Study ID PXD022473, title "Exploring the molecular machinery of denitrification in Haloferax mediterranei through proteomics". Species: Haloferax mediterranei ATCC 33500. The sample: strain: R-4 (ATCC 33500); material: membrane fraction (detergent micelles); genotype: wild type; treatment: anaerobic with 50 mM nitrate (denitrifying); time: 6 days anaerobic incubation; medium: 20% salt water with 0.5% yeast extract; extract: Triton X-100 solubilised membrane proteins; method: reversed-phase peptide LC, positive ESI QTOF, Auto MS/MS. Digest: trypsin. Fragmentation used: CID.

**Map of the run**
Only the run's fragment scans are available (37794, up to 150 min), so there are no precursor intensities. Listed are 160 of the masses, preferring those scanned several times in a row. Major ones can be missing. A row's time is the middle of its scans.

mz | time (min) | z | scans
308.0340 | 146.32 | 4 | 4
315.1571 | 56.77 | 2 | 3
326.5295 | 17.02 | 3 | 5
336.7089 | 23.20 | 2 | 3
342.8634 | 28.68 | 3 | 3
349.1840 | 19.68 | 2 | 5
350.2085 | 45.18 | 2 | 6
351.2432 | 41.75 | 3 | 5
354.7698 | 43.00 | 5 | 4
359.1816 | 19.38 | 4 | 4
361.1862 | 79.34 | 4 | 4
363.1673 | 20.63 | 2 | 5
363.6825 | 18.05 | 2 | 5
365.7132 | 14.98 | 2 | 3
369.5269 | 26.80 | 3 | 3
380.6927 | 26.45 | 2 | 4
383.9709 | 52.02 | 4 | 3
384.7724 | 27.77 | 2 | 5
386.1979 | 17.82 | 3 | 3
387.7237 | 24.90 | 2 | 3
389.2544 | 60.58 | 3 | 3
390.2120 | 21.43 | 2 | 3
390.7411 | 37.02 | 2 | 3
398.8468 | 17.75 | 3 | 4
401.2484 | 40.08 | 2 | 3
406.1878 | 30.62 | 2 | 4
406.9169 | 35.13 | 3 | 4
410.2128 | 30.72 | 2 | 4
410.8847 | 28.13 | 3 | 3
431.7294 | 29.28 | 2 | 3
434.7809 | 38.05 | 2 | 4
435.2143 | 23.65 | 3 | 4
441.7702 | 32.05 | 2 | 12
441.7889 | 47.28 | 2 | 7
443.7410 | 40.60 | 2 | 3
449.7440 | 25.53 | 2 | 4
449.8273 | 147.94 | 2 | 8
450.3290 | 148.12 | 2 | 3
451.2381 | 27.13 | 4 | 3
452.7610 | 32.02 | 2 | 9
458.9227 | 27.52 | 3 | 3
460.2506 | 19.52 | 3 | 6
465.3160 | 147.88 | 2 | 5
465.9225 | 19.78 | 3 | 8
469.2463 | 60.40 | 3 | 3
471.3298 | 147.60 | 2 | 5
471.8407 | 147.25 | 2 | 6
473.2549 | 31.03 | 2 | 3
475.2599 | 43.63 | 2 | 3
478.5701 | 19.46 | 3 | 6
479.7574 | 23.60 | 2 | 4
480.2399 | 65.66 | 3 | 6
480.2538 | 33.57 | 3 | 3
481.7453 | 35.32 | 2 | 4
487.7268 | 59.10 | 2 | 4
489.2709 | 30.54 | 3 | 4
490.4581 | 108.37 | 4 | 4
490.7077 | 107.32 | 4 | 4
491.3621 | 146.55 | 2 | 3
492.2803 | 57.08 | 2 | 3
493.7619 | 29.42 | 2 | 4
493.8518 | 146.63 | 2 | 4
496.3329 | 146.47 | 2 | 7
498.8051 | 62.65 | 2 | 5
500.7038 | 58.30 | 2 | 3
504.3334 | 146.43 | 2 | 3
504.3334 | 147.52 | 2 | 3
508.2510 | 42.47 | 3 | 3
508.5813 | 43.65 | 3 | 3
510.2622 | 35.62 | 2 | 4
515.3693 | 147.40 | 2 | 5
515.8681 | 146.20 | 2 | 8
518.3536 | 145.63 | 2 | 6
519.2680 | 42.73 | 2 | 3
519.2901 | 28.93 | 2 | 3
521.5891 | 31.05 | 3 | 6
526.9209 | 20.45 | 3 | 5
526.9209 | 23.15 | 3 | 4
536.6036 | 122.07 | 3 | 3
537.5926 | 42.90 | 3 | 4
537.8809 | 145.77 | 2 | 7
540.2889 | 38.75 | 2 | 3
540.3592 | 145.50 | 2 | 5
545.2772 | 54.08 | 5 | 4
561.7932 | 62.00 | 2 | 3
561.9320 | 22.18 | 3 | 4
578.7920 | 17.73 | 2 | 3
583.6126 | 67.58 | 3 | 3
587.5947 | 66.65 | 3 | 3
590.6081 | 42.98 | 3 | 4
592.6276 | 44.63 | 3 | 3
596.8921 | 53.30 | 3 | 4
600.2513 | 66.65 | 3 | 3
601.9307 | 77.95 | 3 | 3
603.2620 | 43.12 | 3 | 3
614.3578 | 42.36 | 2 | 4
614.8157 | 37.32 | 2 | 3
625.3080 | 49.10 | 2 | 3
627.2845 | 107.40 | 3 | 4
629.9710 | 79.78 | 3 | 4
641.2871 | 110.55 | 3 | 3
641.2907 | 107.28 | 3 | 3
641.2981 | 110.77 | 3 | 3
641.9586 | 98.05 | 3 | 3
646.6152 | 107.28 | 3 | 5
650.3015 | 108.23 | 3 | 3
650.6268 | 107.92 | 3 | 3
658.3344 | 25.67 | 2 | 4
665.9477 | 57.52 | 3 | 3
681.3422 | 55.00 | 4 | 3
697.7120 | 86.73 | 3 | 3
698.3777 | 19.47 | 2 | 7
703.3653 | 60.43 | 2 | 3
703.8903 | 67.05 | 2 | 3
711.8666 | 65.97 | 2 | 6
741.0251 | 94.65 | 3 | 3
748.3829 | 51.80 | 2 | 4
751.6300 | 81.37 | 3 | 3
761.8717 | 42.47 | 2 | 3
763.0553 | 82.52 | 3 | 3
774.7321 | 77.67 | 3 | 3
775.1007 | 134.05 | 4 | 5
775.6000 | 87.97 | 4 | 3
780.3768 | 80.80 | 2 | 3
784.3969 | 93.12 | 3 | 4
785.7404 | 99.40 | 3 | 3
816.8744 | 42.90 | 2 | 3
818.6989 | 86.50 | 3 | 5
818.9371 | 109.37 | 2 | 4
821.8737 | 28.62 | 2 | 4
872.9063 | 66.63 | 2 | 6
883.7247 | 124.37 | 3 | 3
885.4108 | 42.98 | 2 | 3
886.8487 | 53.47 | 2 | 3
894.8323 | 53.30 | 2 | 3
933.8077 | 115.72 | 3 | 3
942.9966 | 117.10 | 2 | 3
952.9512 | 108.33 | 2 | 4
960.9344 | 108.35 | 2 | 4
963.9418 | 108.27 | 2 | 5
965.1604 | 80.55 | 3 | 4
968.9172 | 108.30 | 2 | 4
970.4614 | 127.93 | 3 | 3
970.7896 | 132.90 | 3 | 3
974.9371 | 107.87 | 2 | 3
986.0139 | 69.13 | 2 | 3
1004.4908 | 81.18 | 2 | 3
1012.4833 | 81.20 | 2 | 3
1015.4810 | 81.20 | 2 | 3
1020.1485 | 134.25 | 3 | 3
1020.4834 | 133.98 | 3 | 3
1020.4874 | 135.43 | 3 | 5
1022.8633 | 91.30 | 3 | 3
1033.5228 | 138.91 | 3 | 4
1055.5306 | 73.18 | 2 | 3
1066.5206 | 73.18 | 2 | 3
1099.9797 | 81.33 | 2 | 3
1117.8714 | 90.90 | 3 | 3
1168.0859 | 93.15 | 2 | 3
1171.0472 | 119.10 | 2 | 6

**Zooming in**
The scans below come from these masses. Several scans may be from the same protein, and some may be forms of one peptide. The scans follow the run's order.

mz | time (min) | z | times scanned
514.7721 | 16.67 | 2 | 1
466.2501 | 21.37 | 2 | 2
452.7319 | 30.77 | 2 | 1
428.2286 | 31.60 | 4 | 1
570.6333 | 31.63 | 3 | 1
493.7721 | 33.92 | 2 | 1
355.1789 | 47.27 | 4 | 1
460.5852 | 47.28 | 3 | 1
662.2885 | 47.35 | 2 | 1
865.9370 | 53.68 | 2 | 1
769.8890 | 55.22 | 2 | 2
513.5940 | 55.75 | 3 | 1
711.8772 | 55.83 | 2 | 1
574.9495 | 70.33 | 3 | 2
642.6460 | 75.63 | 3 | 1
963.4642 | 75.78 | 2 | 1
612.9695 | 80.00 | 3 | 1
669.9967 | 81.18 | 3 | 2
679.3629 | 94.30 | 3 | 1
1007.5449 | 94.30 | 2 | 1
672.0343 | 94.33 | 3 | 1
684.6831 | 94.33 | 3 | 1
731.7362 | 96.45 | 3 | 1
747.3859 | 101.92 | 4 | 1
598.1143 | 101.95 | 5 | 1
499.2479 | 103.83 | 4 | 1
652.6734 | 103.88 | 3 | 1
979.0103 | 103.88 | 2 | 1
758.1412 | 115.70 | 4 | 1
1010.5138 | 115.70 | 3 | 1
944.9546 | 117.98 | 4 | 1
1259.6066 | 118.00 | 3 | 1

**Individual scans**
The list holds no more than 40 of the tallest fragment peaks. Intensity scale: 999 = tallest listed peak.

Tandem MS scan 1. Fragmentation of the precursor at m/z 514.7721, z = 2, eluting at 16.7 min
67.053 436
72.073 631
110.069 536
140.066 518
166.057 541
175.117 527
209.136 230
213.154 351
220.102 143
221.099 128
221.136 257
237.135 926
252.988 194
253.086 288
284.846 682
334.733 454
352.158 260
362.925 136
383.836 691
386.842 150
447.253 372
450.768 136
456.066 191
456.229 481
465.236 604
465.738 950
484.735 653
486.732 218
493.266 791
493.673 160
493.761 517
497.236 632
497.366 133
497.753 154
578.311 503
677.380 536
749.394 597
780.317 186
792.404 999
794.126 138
Rank 1: VHDVMTK[+43.0058]R
Probability correct: 90%
Peak annotations:
  175.12 y1
  578.31 y4
  677.38 y5
  792.40 y6
  465.24 y7^2
  237.14 b2
  352.16 b3
  456.23 y7-H2O^2
  209.14 a2
  110.07 imm. H

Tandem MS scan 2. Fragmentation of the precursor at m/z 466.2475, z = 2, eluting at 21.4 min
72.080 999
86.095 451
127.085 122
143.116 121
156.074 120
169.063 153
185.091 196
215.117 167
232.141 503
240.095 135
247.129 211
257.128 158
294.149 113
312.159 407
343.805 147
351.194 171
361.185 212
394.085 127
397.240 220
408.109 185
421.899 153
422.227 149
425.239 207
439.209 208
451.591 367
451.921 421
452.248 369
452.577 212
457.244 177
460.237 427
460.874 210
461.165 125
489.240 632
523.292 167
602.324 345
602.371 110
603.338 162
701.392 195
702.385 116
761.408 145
Rank 1: ETVLQEGR
Probability correct: 99%
Peak annotations:
  232.14 y2
  361.19 y3
  489.24 y4
  602.32 y5
  701.39 y6
  351.19 y6^2
  215.12 y2-NH3
  312.16 b3-H2O
  425.24 b4-H2O
  457.24 precursor-H2O^2
  72.08 imm. V
  86.10 imm. L/I

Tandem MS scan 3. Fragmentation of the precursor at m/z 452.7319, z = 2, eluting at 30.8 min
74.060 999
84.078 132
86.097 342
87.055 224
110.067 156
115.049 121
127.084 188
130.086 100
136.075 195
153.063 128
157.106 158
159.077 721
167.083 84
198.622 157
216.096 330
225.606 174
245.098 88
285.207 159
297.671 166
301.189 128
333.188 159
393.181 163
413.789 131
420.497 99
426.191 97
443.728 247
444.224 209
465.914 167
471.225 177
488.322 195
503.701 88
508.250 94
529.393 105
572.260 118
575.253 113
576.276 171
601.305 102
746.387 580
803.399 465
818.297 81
Rank 1: TGGINEWK
Probability correct: 99%
Peak annotations:
  333.19 y2
  576.28 y4
  746.39 y6
  803.40 y7
  159.08 b2
  216.10 b3
  572.26 b6
  130.09 y1-NH3
  426.19 b5-NH3
  74.06 a1
  443.73 precursor-H2O^2
  444.22 precursor-NH3^2
  115.05 int. GG
  86.10 imm. L/I
  87.06 imm. N

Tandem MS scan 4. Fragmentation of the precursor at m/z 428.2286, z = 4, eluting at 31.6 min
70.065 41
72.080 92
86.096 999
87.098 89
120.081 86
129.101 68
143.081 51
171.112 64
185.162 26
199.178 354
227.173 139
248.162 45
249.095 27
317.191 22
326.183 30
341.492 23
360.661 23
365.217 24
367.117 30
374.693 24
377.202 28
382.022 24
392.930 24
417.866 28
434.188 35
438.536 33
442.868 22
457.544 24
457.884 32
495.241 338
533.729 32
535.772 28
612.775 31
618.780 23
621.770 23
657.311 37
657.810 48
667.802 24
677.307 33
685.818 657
Rank 1: LIIGGGEGDRHEVETK
Probability correct: 90%
Peak annotations:
  248.16 y2
  377.20 y3
  535.77 y9^2
  657.31 y12^2
  438.54 y12^3
  685.82 y13^2
  457.54 y13^3
  495.24 y14^3
  227.17 b2
  129.10 y1-H2O
  677.31 y13-NH3^2
  199.18 a2
  171.11 int. IG
  72.08 imm. V
  86.10 imm. L/I
  87.10 imm. L/I isotope
  657.81 y12^2 isotope

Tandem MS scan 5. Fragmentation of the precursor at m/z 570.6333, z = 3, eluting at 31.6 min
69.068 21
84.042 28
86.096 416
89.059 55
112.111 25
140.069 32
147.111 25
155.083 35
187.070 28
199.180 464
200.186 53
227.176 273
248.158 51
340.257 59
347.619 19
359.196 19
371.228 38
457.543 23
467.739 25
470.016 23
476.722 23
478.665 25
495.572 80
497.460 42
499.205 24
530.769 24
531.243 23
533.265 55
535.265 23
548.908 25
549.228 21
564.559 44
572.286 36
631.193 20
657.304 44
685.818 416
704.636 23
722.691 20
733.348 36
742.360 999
The same neutral mass as scan 4, at another charge and at about the same time. Shared peaks include scan 4's b2, y2, y12^2, y13^2 and y13^3.
Rank 1: LIIGGGEGDRHEVETK
Probability correct: 90%
Peak annotations:
  147.11 y1
  248.16 y2
  742.36 y6
  657.30 y12^2
  685.82 y13^2
  457.54 y13^3
  227.18 b2
  340.26 b3
  359.20 y3-H2O
  733.35 y14-H2O^2
  199.18 a2
  187.07 int. GE
  86.10 imm. L/I

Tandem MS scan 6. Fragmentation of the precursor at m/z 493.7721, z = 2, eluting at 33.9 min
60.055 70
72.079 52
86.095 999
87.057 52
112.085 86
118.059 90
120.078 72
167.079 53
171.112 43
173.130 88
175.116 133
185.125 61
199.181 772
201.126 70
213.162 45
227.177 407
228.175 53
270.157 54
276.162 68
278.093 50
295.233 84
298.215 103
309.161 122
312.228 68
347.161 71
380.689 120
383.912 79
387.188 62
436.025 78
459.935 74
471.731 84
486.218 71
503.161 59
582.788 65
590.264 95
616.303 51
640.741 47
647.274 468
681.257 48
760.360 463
Rank 1: LIIGGGEGDR
Probability correct: 95%
Peak annotations:
  175.12 y1
  347.16 y3
  590.26 y6
  647.27 y7
  760.36 y8
  380.69 y8^2
  227.18 b2
  199.18 a2
  171.11 int. IG
  86.10 imm. L/I
  112.09 imm. R-NH3

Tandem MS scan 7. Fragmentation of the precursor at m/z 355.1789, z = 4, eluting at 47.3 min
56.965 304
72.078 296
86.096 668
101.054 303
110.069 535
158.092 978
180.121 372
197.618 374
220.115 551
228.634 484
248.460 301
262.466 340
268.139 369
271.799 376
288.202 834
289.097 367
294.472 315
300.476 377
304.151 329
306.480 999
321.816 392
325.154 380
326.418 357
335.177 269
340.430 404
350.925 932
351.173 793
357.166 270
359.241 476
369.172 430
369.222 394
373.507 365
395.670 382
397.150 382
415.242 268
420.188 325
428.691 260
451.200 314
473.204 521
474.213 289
Rank 1: no peptide assigned

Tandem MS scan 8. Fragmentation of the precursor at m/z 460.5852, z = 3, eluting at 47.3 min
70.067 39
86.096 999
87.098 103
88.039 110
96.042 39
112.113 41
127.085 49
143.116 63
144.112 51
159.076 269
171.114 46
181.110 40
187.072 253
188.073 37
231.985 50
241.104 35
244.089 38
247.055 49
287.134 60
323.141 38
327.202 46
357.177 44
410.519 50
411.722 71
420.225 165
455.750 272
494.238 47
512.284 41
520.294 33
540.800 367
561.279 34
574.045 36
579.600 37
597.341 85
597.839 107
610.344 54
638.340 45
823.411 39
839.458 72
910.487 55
Rank 1: DAIGIAGTAHNALR
Probability correct: 90%
Peak annotations:
  610.34 y5
  839.46 y8
  420.23 y8^2
  910.49 y9
  455.75 y9^2
  512.28 y10^2
  540.80 y11^2
  597.34 y12^2
  187.07 b2
  357.18 b4
  88.04 a1
  159.08 a2
  171.11 int. IG
  86.10 imm. L/I
  87.10 imm. L/I isotope
  188.07 b2 isotope
  597.84 y12^2 isotope

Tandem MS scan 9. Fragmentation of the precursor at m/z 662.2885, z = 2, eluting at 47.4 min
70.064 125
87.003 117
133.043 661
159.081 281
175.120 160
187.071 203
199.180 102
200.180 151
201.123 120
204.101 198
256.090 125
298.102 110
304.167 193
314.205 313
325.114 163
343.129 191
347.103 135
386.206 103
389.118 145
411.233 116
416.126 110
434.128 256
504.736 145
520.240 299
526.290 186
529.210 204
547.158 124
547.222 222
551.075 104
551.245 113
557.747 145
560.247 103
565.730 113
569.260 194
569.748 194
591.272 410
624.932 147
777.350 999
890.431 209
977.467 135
Rank 1: DAC[+57.0215]SLWATDER
Probability correct: 99%
Peak annotations:
  175.12 y1
  304.17 y2
  520.24 y4
  591.27 y5
  777.35 y6
  890.43 y7
  977.47 y8
  569.26 y9^2
  187.07 b2
  347.10 b3
  434.13 b4
  547.22 b5
  560.25 y9-H2O^2
  416.13 b4-H2O
  529.21 b5-H2O
  201.12 int. SL
  133.04 imm. C(cam)

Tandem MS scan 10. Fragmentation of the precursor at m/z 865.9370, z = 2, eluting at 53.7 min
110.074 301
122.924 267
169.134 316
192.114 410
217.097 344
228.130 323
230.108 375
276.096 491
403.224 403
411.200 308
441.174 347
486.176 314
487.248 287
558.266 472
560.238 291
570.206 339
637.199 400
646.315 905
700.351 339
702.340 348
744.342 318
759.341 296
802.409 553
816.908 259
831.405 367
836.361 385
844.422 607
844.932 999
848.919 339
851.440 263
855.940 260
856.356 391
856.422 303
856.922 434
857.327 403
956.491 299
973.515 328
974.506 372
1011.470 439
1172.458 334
Rank 1: TGGINEWK[+43.0058]GVASGNAAR
Probability correct: 40%
Peak annotations:
  646.32 y7
  802.41 y9
  973.52 y10
  558.27 y6-NH3
  956.49 y10-NH3
  856.92 precursor-H2O^2

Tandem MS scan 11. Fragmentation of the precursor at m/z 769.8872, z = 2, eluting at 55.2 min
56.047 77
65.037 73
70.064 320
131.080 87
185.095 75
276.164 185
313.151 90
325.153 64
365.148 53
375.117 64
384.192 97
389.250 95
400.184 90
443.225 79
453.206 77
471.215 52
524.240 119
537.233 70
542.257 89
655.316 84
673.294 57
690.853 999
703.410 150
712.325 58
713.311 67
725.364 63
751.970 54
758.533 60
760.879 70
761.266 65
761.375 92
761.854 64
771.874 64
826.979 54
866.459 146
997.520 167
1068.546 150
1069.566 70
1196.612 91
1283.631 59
Rank 1: ASPSGAAMYNTVLTR
Probability correct: 99%
Peak annotations:
  276.16 y2
  389.25 y3
  703.41 y6
  866.46 y7
  997.52 y8
  1068.55 y9
  1196.61 y11
  1283.63 y12
  690.85 y13^2
  400.18 b5
  471.22 b6
  542.26 b7
  673.29 b8
  725.36 y14-H2O^2
  325.15 b4-H2O
  453.21 b6-H2O
  524.24 b7-H2O
  131.08 a2
  443.23 a6
  760.88 precursor-H2O^2
  761.38 precursor-NH3^2
  313.15 int. PSGA
  70.06 imm. P

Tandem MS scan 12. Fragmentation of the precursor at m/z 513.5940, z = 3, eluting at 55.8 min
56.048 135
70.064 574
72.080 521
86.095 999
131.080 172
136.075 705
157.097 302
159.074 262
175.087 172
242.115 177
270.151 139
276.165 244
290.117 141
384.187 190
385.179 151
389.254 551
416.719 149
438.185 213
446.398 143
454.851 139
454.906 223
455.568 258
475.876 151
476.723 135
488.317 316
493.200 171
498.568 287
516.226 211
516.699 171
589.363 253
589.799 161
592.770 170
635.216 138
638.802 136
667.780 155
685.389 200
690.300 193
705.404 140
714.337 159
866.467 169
Rank 1: ASPSGAAMYNTVLTR
Probability correct: 90%
Peak annotations:
  276.17 y2
  488.32 y4
  589.36 y5
  866.47 y7
  159.07 b2
  685.39 y6-H2O
  589.80 y11-H2O^2
  131.08 a2
  384.19 int. PSGAA
  70.06 imm. P
  72.08 imm. V
  86.10 imm. L/I
  136.08 imm. Y

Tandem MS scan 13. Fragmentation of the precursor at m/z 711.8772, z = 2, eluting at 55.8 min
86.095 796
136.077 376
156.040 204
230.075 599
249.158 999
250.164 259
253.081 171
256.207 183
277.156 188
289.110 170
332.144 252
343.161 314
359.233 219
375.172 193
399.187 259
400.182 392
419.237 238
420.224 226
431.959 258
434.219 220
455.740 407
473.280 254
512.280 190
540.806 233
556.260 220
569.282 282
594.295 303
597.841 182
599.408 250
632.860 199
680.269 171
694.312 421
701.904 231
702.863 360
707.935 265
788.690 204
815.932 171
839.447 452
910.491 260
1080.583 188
Relative to scan 8, the neutral mass is about 43.01 Da heavier. Recurring here: that scan's y8, y8^2, y9, y9^2, y10^2 and y11^2. Moved by the same mass: scan 8's b2 to 230.08, b4 to 400.18.
Rank 1: [+43.0058]-DAIGIAGTAHNALR
Probability correct: 75%
Peak annotations:
  359.23 y3
  473.28 y4
  839.45 y8
  420.22 y8^2
  910.49 y9
  455.74 y9^2
  512.28 y10^2
  1080.58 y11
  540.81 y11^2
  632.86 y13^2
  230.08 b2
  343.16 b3
  400.18 b4
  702.86 precursor-H2O^2
  86.10 imm. L/I

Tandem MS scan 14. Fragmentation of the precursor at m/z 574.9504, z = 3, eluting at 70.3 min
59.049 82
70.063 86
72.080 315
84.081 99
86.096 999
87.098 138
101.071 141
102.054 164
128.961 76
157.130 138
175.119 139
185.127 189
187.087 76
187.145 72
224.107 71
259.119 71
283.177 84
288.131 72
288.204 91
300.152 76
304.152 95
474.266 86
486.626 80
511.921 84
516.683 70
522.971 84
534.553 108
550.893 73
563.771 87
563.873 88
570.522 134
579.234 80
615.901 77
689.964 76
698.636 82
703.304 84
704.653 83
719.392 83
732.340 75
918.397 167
Rank 1: NGTYAALLADNGMEGPK as its M+1 isotope
Probability correct: 40%
Close rivals: N[+0.9840]GTYAALLADNGMEGPK [15%]; TLGFATEGDIDEVAER [10%]
Peak annotations for the first candidate:
  732.34 y7
  918.40 y9
  283.18 y3-H2O
  563.77 y11-H2O^2
  70.06 imm. P
  84.08 imm. K-NH3
  86.10 imm. L/I
  102.05 imm. E
  87.10 imm. L/I isotope

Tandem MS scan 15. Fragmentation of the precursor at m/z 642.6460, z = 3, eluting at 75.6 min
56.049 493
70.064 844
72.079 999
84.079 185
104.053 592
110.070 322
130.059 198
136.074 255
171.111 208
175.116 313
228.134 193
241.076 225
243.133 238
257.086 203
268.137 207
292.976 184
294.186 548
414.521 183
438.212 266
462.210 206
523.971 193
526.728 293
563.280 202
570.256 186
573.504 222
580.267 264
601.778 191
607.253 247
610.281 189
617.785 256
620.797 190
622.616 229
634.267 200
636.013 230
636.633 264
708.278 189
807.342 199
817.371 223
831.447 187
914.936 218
Rank 1: QIIAGDFEVDLDTSC[+57.0215]SR
Probability correct: 55%
Peak annotations:
  175.12 y1
  526.73 y9^2
  636.63 precursor-H2O^3
  72.08 imm. V

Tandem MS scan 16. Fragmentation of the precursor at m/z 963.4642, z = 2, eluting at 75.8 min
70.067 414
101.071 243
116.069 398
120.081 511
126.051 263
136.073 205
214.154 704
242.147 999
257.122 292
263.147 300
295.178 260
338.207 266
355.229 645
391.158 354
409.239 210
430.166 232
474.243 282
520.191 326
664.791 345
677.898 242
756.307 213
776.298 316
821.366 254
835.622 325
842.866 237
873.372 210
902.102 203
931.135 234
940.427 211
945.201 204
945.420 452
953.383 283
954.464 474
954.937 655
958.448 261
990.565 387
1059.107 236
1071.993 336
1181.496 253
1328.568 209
Rank 1: QIIAGDFEVDLDTSC[+57.0215]SR
Probability correct: 90%
Peak annotations:
  953.38 y8
  1181.50 y10
  1328.57 y11
  664.79 y11^2
  842.87 y15^2
  242.15 b2
  355.23 b3
  338.21 b3-NH3
  409.24 b4-NH3
  101.07 a1
  214.15 a2
  391.16 int. AGDF
  120.08 imm. F

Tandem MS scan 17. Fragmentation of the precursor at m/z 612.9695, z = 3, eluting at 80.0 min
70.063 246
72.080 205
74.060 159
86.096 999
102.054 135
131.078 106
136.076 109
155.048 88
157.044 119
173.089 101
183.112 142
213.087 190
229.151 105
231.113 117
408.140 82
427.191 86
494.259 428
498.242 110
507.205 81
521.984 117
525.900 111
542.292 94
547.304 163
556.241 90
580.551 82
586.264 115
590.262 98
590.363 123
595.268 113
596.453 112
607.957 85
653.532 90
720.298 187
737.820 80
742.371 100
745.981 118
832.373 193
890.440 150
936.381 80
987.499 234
Rank 1: EVDYETLPDDIVEATK
Probability correct: 90%
Peak annotations:
  74.06 y1^2
  547.30 y5
  890.44 y8
  987.50 y9
  494.26 y9^2
  507.21 b4
  542.29 y10-NH3^2
  832.37 b7-H2O
  102.05 a1
  213.09 int. PD
  408.14 int. DYE
  70.06 imm. P
  72.08 imm. V
  86.10 imm. L/I
  136.08 imm. Y

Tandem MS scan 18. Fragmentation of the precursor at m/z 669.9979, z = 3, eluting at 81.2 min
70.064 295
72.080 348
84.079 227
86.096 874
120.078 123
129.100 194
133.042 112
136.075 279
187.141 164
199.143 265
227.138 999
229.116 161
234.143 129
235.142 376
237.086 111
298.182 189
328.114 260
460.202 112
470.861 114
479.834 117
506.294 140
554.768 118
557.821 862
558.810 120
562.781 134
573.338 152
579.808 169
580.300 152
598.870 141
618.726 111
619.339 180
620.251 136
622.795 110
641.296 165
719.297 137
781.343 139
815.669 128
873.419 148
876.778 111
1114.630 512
Rank 1: EVDYETLPDDIVEATKK[+43.0058]
Probability correct: 25%
Close rivals: EVDYETLPDDIVEATK[+43.0058]K [10%]
Peak annotations for the first candidate:
  619.34 y5
  579.81 y10^2
  229.12 b2
  719.30 b6-H2O
  328.11 int. PDD
  70.06 imm. P
  72.08 imm. V
  86.10 imm. L/I
  136.08 imm. Y

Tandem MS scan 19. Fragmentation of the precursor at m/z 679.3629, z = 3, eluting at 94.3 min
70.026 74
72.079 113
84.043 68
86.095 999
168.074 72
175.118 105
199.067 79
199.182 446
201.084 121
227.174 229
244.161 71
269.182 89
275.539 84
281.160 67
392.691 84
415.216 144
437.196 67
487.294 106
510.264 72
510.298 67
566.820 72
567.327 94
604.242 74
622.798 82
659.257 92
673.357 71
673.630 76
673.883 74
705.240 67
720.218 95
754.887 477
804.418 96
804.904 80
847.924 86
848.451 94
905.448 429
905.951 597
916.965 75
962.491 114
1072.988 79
Rank 1: LLDSVGIALGAAESETAAAVR + a sodium ion in place of a proton (+21.982 Da) (site open)
Probability correct: 30%
Peak annotations:
  175.12 y1
  487.29 y5
  804.42 y8
  754.89 y16^2
  905.45 y19^2
  227.17 b2
  199.18 a2
  673.36 precursor-H2O^3
  415.22 int. LDSV
  72.08 imm. V
  84.04 imm. E-H2O
  86.10 imm. L/I
  905.95 y19^2 isotope

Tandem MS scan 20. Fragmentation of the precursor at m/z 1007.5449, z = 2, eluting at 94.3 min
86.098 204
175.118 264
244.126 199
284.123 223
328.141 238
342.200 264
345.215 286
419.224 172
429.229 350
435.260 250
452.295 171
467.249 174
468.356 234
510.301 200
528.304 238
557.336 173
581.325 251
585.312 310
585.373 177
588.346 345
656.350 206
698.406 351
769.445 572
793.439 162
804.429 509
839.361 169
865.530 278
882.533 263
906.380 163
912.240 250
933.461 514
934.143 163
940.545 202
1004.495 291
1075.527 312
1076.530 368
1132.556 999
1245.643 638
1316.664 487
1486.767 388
Rank 1: LLDSVGIALGAAESETAAAVR
Probability correct: 99%
Peak annotations:
  175.12 y1
  588.35 y6
  804.43 y8
  933.46 y9
  1004.50 y10
  1075.53 y11
  1132.56 y12
  1245.64 y13
  1316.66 y14
  1486.77 y16
  793.44 y17^2
  342.20 b3
  429.23 b4
  528.30 b5
  698.41 b7
  769.45 b8
  882.53 b9
  510.30 b5-H2O
  244.13 int. SVG
  86.10 imm. L/I
  1076.53 y11 isotope

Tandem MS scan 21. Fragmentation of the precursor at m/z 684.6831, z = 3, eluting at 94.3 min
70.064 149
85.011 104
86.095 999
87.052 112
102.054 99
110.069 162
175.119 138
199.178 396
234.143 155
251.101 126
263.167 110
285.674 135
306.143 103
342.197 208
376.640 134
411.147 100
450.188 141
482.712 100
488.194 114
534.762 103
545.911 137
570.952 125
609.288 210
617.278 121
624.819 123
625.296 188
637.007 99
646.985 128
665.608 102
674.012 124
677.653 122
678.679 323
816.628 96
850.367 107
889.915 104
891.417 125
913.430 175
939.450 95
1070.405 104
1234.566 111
Rank 1: not identified

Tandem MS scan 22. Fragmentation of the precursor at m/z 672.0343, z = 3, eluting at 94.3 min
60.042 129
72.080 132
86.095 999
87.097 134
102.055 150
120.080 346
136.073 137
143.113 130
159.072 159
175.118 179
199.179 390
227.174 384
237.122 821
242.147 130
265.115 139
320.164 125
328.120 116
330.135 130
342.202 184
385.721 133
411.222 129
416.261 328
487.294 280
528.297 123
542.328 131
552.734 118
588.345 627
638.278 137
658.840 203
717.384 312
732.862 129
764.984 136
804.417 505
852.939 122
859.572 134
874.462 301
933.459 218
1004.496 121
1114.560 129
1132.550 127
Same neutral mass as scan 20, at another charge and at about the same time. The peaks in common include scan 20's b3, b5, y1, y6, y8, y9, y10 and y12.
Rank 1: LLDSVGIALGAAESETAAAVR
Probability correct: 99%
Peak annotations:
  175.12 y1
  416.26 y4
  487.29 y5
  588.35 y6
  717.38 y7
  804.42 y8
  933.46 y9
  1004.50 y10
  1132.55 y12
  658.84 y14^2
  227.17 b2
  342.20 b3
  528.30 b5
  411.22 b4-H2O
  199.18 a2
  242.15 int. GIA
  72.08 imm. V
  86.10 imm. L/I
  102.06 imm. E
  87.10 imm. L/I isotope

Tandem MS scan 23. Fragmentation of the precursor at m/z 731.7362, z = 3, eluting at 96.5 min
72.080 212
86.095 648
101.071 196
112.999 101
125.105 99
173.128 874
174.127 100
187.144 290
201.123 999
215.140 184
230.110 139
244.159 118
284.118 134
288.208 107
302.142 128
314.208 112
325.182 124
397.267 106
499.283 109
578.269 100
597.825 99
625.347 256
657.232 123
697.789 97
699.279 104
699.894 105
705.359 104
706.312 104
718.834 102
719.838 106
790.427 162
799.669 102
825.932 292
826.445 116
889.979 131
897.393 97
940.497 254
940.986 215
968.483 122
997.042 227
Rank 1: TVITQATAAAALLDLDHEAIR
Probability correct: 90%
Peak annotations:
  288.21 y2
  625.35 y5
  968.48 y8
  597.83 y10^2
  790.43 y15^2
  889.98 y17^2
  940.50 y18^2
  997.04 y19^2
  201.12 b2
  314.21 b3
  173.13 a2
  187.14 int. IT-CO
  215.14 int. IT
  72.08 imm. V
  86.10 imm. L/I
  101.07 imm. Q

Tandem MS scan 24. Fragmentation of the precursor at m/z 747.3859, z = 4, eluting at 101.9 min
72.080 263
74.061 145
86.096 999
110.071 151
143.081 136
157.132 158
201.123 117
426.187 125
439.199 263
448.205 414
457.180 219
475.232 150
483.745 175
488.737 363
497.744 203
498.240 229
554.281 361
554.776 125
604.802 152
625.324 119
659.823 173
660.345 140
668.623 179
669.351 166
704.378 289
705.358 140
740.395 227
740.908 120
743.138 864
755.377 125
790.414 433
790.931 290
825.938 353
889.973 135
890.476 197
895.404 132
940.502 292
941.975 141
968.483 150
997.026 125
Compared with scan 23, the neutral mass is about 793.33 Da heavier. Recurring here: that scan's y8, y15^2, y17^2, y18^2 and y19^2.
Rank 1: GFDHVTHTVITQATAAAALLDLDHEAIR
Probability correct: 90%
Peak annotations:
  968.48 y8
  704.38 y13^2
  790.41 y15^2
  825.94 y16^2
  889.97 y17^2
  940.50 y18^2
  997.03 y19^2
  457.18 b4
  895.40 b8
  448.21 b8^2
  497.74 b9^2
  554.28 b10^2
  604.80 b11^2
  660.35 y12-NH3^2
  439.20 b8-H2O^2
  488.74 b9-H2O^2
  659.82 b12-H2O^2
  743.14 precursor-NH3^4
  143.08 int. AA
  201.12 int. VT
  72.08 imm. V
  74.06 imm. T
  86.10 imm. L/I
  110.07 imm. H
  890.48 y17^2 isotope

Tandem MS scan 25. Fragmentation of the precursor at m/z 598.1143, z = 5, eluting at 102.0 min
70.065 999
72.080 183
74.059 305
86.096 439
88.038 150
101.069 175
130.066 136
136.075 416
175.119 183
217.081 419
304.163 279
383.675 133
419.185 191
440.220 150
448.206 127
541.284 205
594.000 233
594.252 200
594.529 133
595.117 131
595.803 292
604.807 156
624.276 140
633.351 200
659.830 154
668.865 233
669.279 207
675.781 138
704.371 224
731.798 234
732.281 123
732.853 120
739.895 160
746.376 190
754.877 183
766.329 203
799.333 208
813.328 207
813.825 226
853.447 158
Same neutral mass as scan 24, at another charge and at about the same time. Recurring here: that scan's b8^2, b11^2 and y13^2.
Rank 1: GFDHVTHTVITQATAAAALLDLDHEAIR
Probability correct: 90%
Peak annotations:
  175.12 y1
  853.45 y7
  541.28 y9^2
  633.35 y11^2
  668.87 y12^2
  704.37 y13^2
  739.90 y14^2
  448.21 b8^2
  604.81 b11^2
  754.88 b14^2
  595.80 b11-H2O^2
  659.83 b12-H2O^2
  746.38 b14-NH3^2
  72.08 imm. V
  74.06 imm. T
  86.10 imm. L/I
  88.04 imm. D
  101.07 imm. Q

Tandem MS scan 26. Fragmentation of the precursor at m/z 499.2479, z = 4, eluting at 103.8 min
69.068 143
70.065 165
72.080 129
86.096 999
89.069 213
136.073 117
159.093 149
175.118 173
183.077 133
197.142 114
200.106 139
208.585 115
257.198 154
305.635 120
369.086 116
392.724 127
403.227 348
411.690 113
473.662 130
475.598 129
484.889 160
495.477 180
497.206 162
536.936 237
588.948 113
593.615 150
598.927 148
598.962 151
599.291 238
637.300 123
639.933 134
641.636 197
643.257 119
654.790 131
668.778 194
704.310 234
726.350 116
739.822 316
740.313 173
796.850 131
Rank 1: no confident match

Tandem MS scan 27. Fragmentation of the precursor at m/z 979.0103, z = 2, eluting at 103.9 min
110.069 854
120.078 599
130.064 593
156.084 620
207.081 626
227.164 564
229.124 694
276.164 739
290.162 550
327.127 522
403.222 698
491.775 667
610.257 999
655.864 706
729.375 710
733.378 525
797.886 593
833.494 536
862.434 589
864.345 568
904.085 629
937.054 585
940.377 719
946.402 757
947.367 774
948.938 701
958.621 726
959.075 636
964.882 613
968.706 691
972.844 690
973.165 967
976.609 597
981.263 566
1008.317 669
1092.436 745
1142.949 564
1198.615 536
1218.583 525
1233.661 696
Rank 1: AQADHSLPYMLAAALIDR as its M+1 isotope
Probability correct: 30%
Peak annotations:
  403.22 y3
  1233.66 y11
  610.26 b6
  110.07 imm. H

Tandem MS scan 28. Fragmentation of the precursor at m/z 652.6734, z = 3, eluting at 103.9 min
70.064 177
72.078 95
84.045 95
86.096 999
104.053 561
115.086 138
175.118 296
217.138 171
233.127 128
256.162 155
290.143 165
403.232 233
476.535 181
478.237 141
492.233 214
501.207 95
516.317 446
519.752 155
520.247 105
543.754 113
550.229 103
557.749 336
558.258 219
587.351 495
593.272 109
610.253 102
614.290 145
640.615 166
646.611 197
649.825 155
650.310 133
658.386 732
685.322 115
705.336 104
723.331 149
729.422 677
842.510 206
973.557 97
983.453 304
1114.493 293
Rank 1: AQADHSLPYMLAAALIDR
Probability correct: 99%
Peak annotations:
  175.12 y1
  290.14 y2
  403.23 y3
  516.32 y4
  587.35 y5
  658.39 y6
  729.42 y7
  842.51 y8
  973.56 y9
  610.25 b6
  723.33 b7
  983.45 b9
  492.23 b9^2
  1114.49 b10
  557.75 b10^2
  614.29 b11^2
  649.83 b12^2
  685.32 b13^2
  705.34 b7-H2O
  256.16 int. LAA
  70.06 imm. P
  84.05 imm. Q-NH3
  86.10 imm. L/I
  104.05 imm. M

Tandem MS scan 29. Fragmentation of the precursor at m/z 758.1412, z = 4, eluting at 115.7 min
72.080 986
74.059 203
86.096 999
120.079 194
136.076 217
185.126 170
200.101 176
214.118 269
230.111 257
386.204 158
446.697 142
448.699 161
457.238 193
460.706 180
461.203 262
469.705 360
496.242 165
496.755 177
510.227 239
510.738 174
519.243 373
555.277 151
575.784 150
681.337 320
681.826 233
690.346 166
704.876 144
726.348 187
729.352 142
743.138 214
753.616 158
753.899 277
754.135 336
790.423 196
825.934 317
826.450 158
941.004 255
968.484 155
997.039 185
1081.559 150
Rank 1: none found

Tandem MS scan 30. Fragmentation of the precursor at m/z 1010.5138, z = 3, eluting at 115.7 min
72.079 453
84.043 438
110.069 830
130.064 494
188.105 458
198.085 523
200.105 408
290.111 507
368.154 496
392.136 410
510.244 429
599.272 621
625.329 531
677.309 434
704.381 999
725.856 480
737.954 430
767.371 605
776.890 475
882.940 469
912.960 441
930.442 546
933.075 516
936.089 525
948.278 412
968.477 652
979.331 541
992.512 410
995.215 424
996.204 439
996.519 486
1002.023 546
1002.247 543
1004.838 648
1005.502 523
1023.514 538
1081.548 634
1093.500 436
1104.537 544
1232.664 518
Rank 1: none found

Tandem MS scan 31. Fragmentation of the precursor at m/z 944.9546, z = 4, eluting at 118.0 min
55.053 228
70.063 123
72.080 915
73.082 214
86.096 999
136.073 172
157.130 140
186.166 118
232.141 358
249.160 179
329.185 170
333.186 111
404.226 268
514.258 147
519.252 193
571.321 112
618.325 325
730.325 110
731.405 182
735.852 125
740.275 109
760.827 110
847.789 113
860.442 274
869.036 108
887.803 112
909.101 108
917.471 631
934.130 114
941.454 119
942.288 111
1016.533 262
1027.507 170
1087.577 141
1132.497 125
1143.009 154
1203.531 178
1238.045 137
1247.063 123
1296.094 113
Rank 1: YLDFMDSFLAPGETPHPSDNVGTVVAVGELVDATGR
Probability correct: 90%
Peak annotations:
  232.14 y2
  333.19 y3
  404.23 y4
  519.25 y5
  618.33 y6
  731.41 y7
  860.44 y8
  917.47 y9
  1016.53 y10
  1087.58 y11
  1132.50 b9
  1203.53 b10
  1296.09 b24^2
  1238.05 b23-NH3^2
  249.16 a2
  70.06 imm. P
  72.08 imm. V
  86.10 imm. L/I
  136.07 imm. Y

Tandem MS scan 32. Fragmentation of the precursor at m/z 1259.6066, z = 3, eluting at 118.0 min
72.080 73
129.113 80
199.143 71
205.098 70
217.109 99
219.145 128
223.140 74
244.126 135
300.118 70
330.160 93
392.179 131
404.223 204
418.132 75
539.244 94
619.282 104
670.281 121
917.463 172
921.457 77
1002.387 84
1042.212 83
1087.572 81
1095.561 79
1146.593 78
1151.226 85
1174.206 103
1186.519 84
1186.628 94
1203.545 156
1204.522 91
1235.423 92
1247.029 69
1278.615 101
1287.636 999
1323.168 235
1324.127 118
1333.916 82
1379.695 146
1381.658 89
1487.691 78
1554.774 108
Same neutral mass as scan 31, in a different charge state and at about the same time. The peaks in common include that scan's b10, y4, y9 and y11.
Rank 1: YLDFMDSFLAPGETPHPSDNVGTVVAVGELVDATGR
Probability correct: 90%
Peak annotations:
  404.22 y4
  917.46 y9
  1087.57 y11
  1186.63 y12
  1095.56 y22^2
  1287.64 y26^2
  1323.17 y27^2
  1379.70 y28^2
  392.18 b3
  539.24 b4
  670.28 b5
  1203.55 b10
  921.46 y19-NH3^2
  1278.62 y26-H2O^2
  199.14 int. VV
  300.12 int. PSD
  619.28 int. PGETPH
  72.08 imm. V
  129.11 imm. R

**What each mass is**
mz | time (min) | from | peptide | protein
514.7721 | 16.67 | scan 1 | VHDVMTK[+43.0058]R | prpD
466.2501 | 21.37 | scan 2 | ETVLQEGR | prpD
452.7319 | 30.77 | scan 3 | TGGINEWK | prpD
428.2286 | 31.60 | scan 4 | LIIGGGEGDRHEVETK | prpD
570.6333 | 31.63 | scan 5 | LIIGGGEGDRHEVETK | prpD
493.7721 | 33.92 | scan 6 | LIIGGGEGDR | prpD
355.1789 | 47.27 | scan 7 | unlabelled | -
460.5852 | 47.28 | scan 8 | DAIGIAGTAHNALR | prpD
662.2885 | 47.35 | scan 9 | DAC[+57.0215]SLWATDER | prpD
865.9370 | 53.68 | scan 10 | TGGINEWK[+43.0058]GVASGNAAR (only a guess) | prpD, if the peptide is right
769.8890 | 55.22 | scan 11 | ASPSGAAMYNTVLTR | prpD
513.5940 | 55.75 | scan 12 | ASPSGAAMYNTVLTR | prpD
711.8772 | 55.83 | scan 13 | [+43.0058]-DAIGIAGTAHNALR (uncertain) | prpD, if the peptide is right
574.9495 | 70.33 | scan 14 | NGTYAALLADNGMEGPK as its M+1 isotope (only a guess) | prpD, if the peptide is right
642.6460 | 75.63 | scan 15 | QIIAGDFEVDLDTSC[+57.0215]SR (uncertain) | prpD, if the peptide is right
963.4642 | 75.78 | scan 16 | QIIAGDFEVDLDTSC[+57.0215]SR | prpD
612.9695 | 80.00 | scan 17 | EVDYETLPDDIVEATK | prpD
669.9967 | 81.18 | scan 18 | EVDYETLPDDIVEATKK[+43.0058] (only a guess) | prpD, if the peptide is right
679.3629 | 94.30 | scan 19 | LLDSVGIALGAAESETAAAVR and a sodium ion in place of a proton (+21.982 Da), position not fixed by the fragments (only a guess) | prpD, if the peptide is right
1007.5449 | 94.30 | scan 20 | LLDSVGIALGAAESETAAAVR | prpD
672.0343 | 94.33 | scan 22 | LLDSVGIALGAAESETAAAVR | prpD
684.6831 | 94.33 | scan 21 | unlabelled | -
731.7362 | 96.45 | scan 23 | TVITQATAAAALLDLDHEAIR | prpD
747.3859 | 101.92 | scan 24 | GFDHVTHTVITQATAAAALLDLDHEAIR | prpD
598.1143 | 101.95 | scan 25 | GFDHVTHTVITQATAAAALLDLDHEAIR | prpD
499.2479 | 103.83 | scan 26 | unlabelled | -
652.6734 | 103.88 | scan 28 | AQADHSLPYMLAAALIDR | prpD
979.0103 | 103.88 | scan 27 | AQADHSLPYMLAAALIDR as its M+1 isotope (only a guess) | prpD, if the peptide is right
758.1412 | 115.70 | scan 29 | unlabelled | -
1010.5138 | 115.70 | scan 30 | unlabelled | -
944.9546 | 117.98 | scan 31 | YLDFMDSFLAPGETPHPSDNVGTVVAVGELVDATGR | prpD
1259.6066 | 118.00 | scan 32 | YLDFMDSFLAPGETPHPSDNVGTVVAVGELVDATGR | prpD

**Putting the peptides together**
- Scans 1, 2, 3, 4, 5, 6, 8, 9, 11, 12, 16, 17, 20, 22, 23, 24, 25, 28, 31 and 32: 15 peptides of 2-methylcitrate dehydratase (prpD, I3R9U2). These scans cover residues 13-28, 31-121, 147-188, 192-199, 236-260 and 301-334 of its 449 residues. Scans 10, 13, 14, 15, 18, 19 and 27 may belong here too.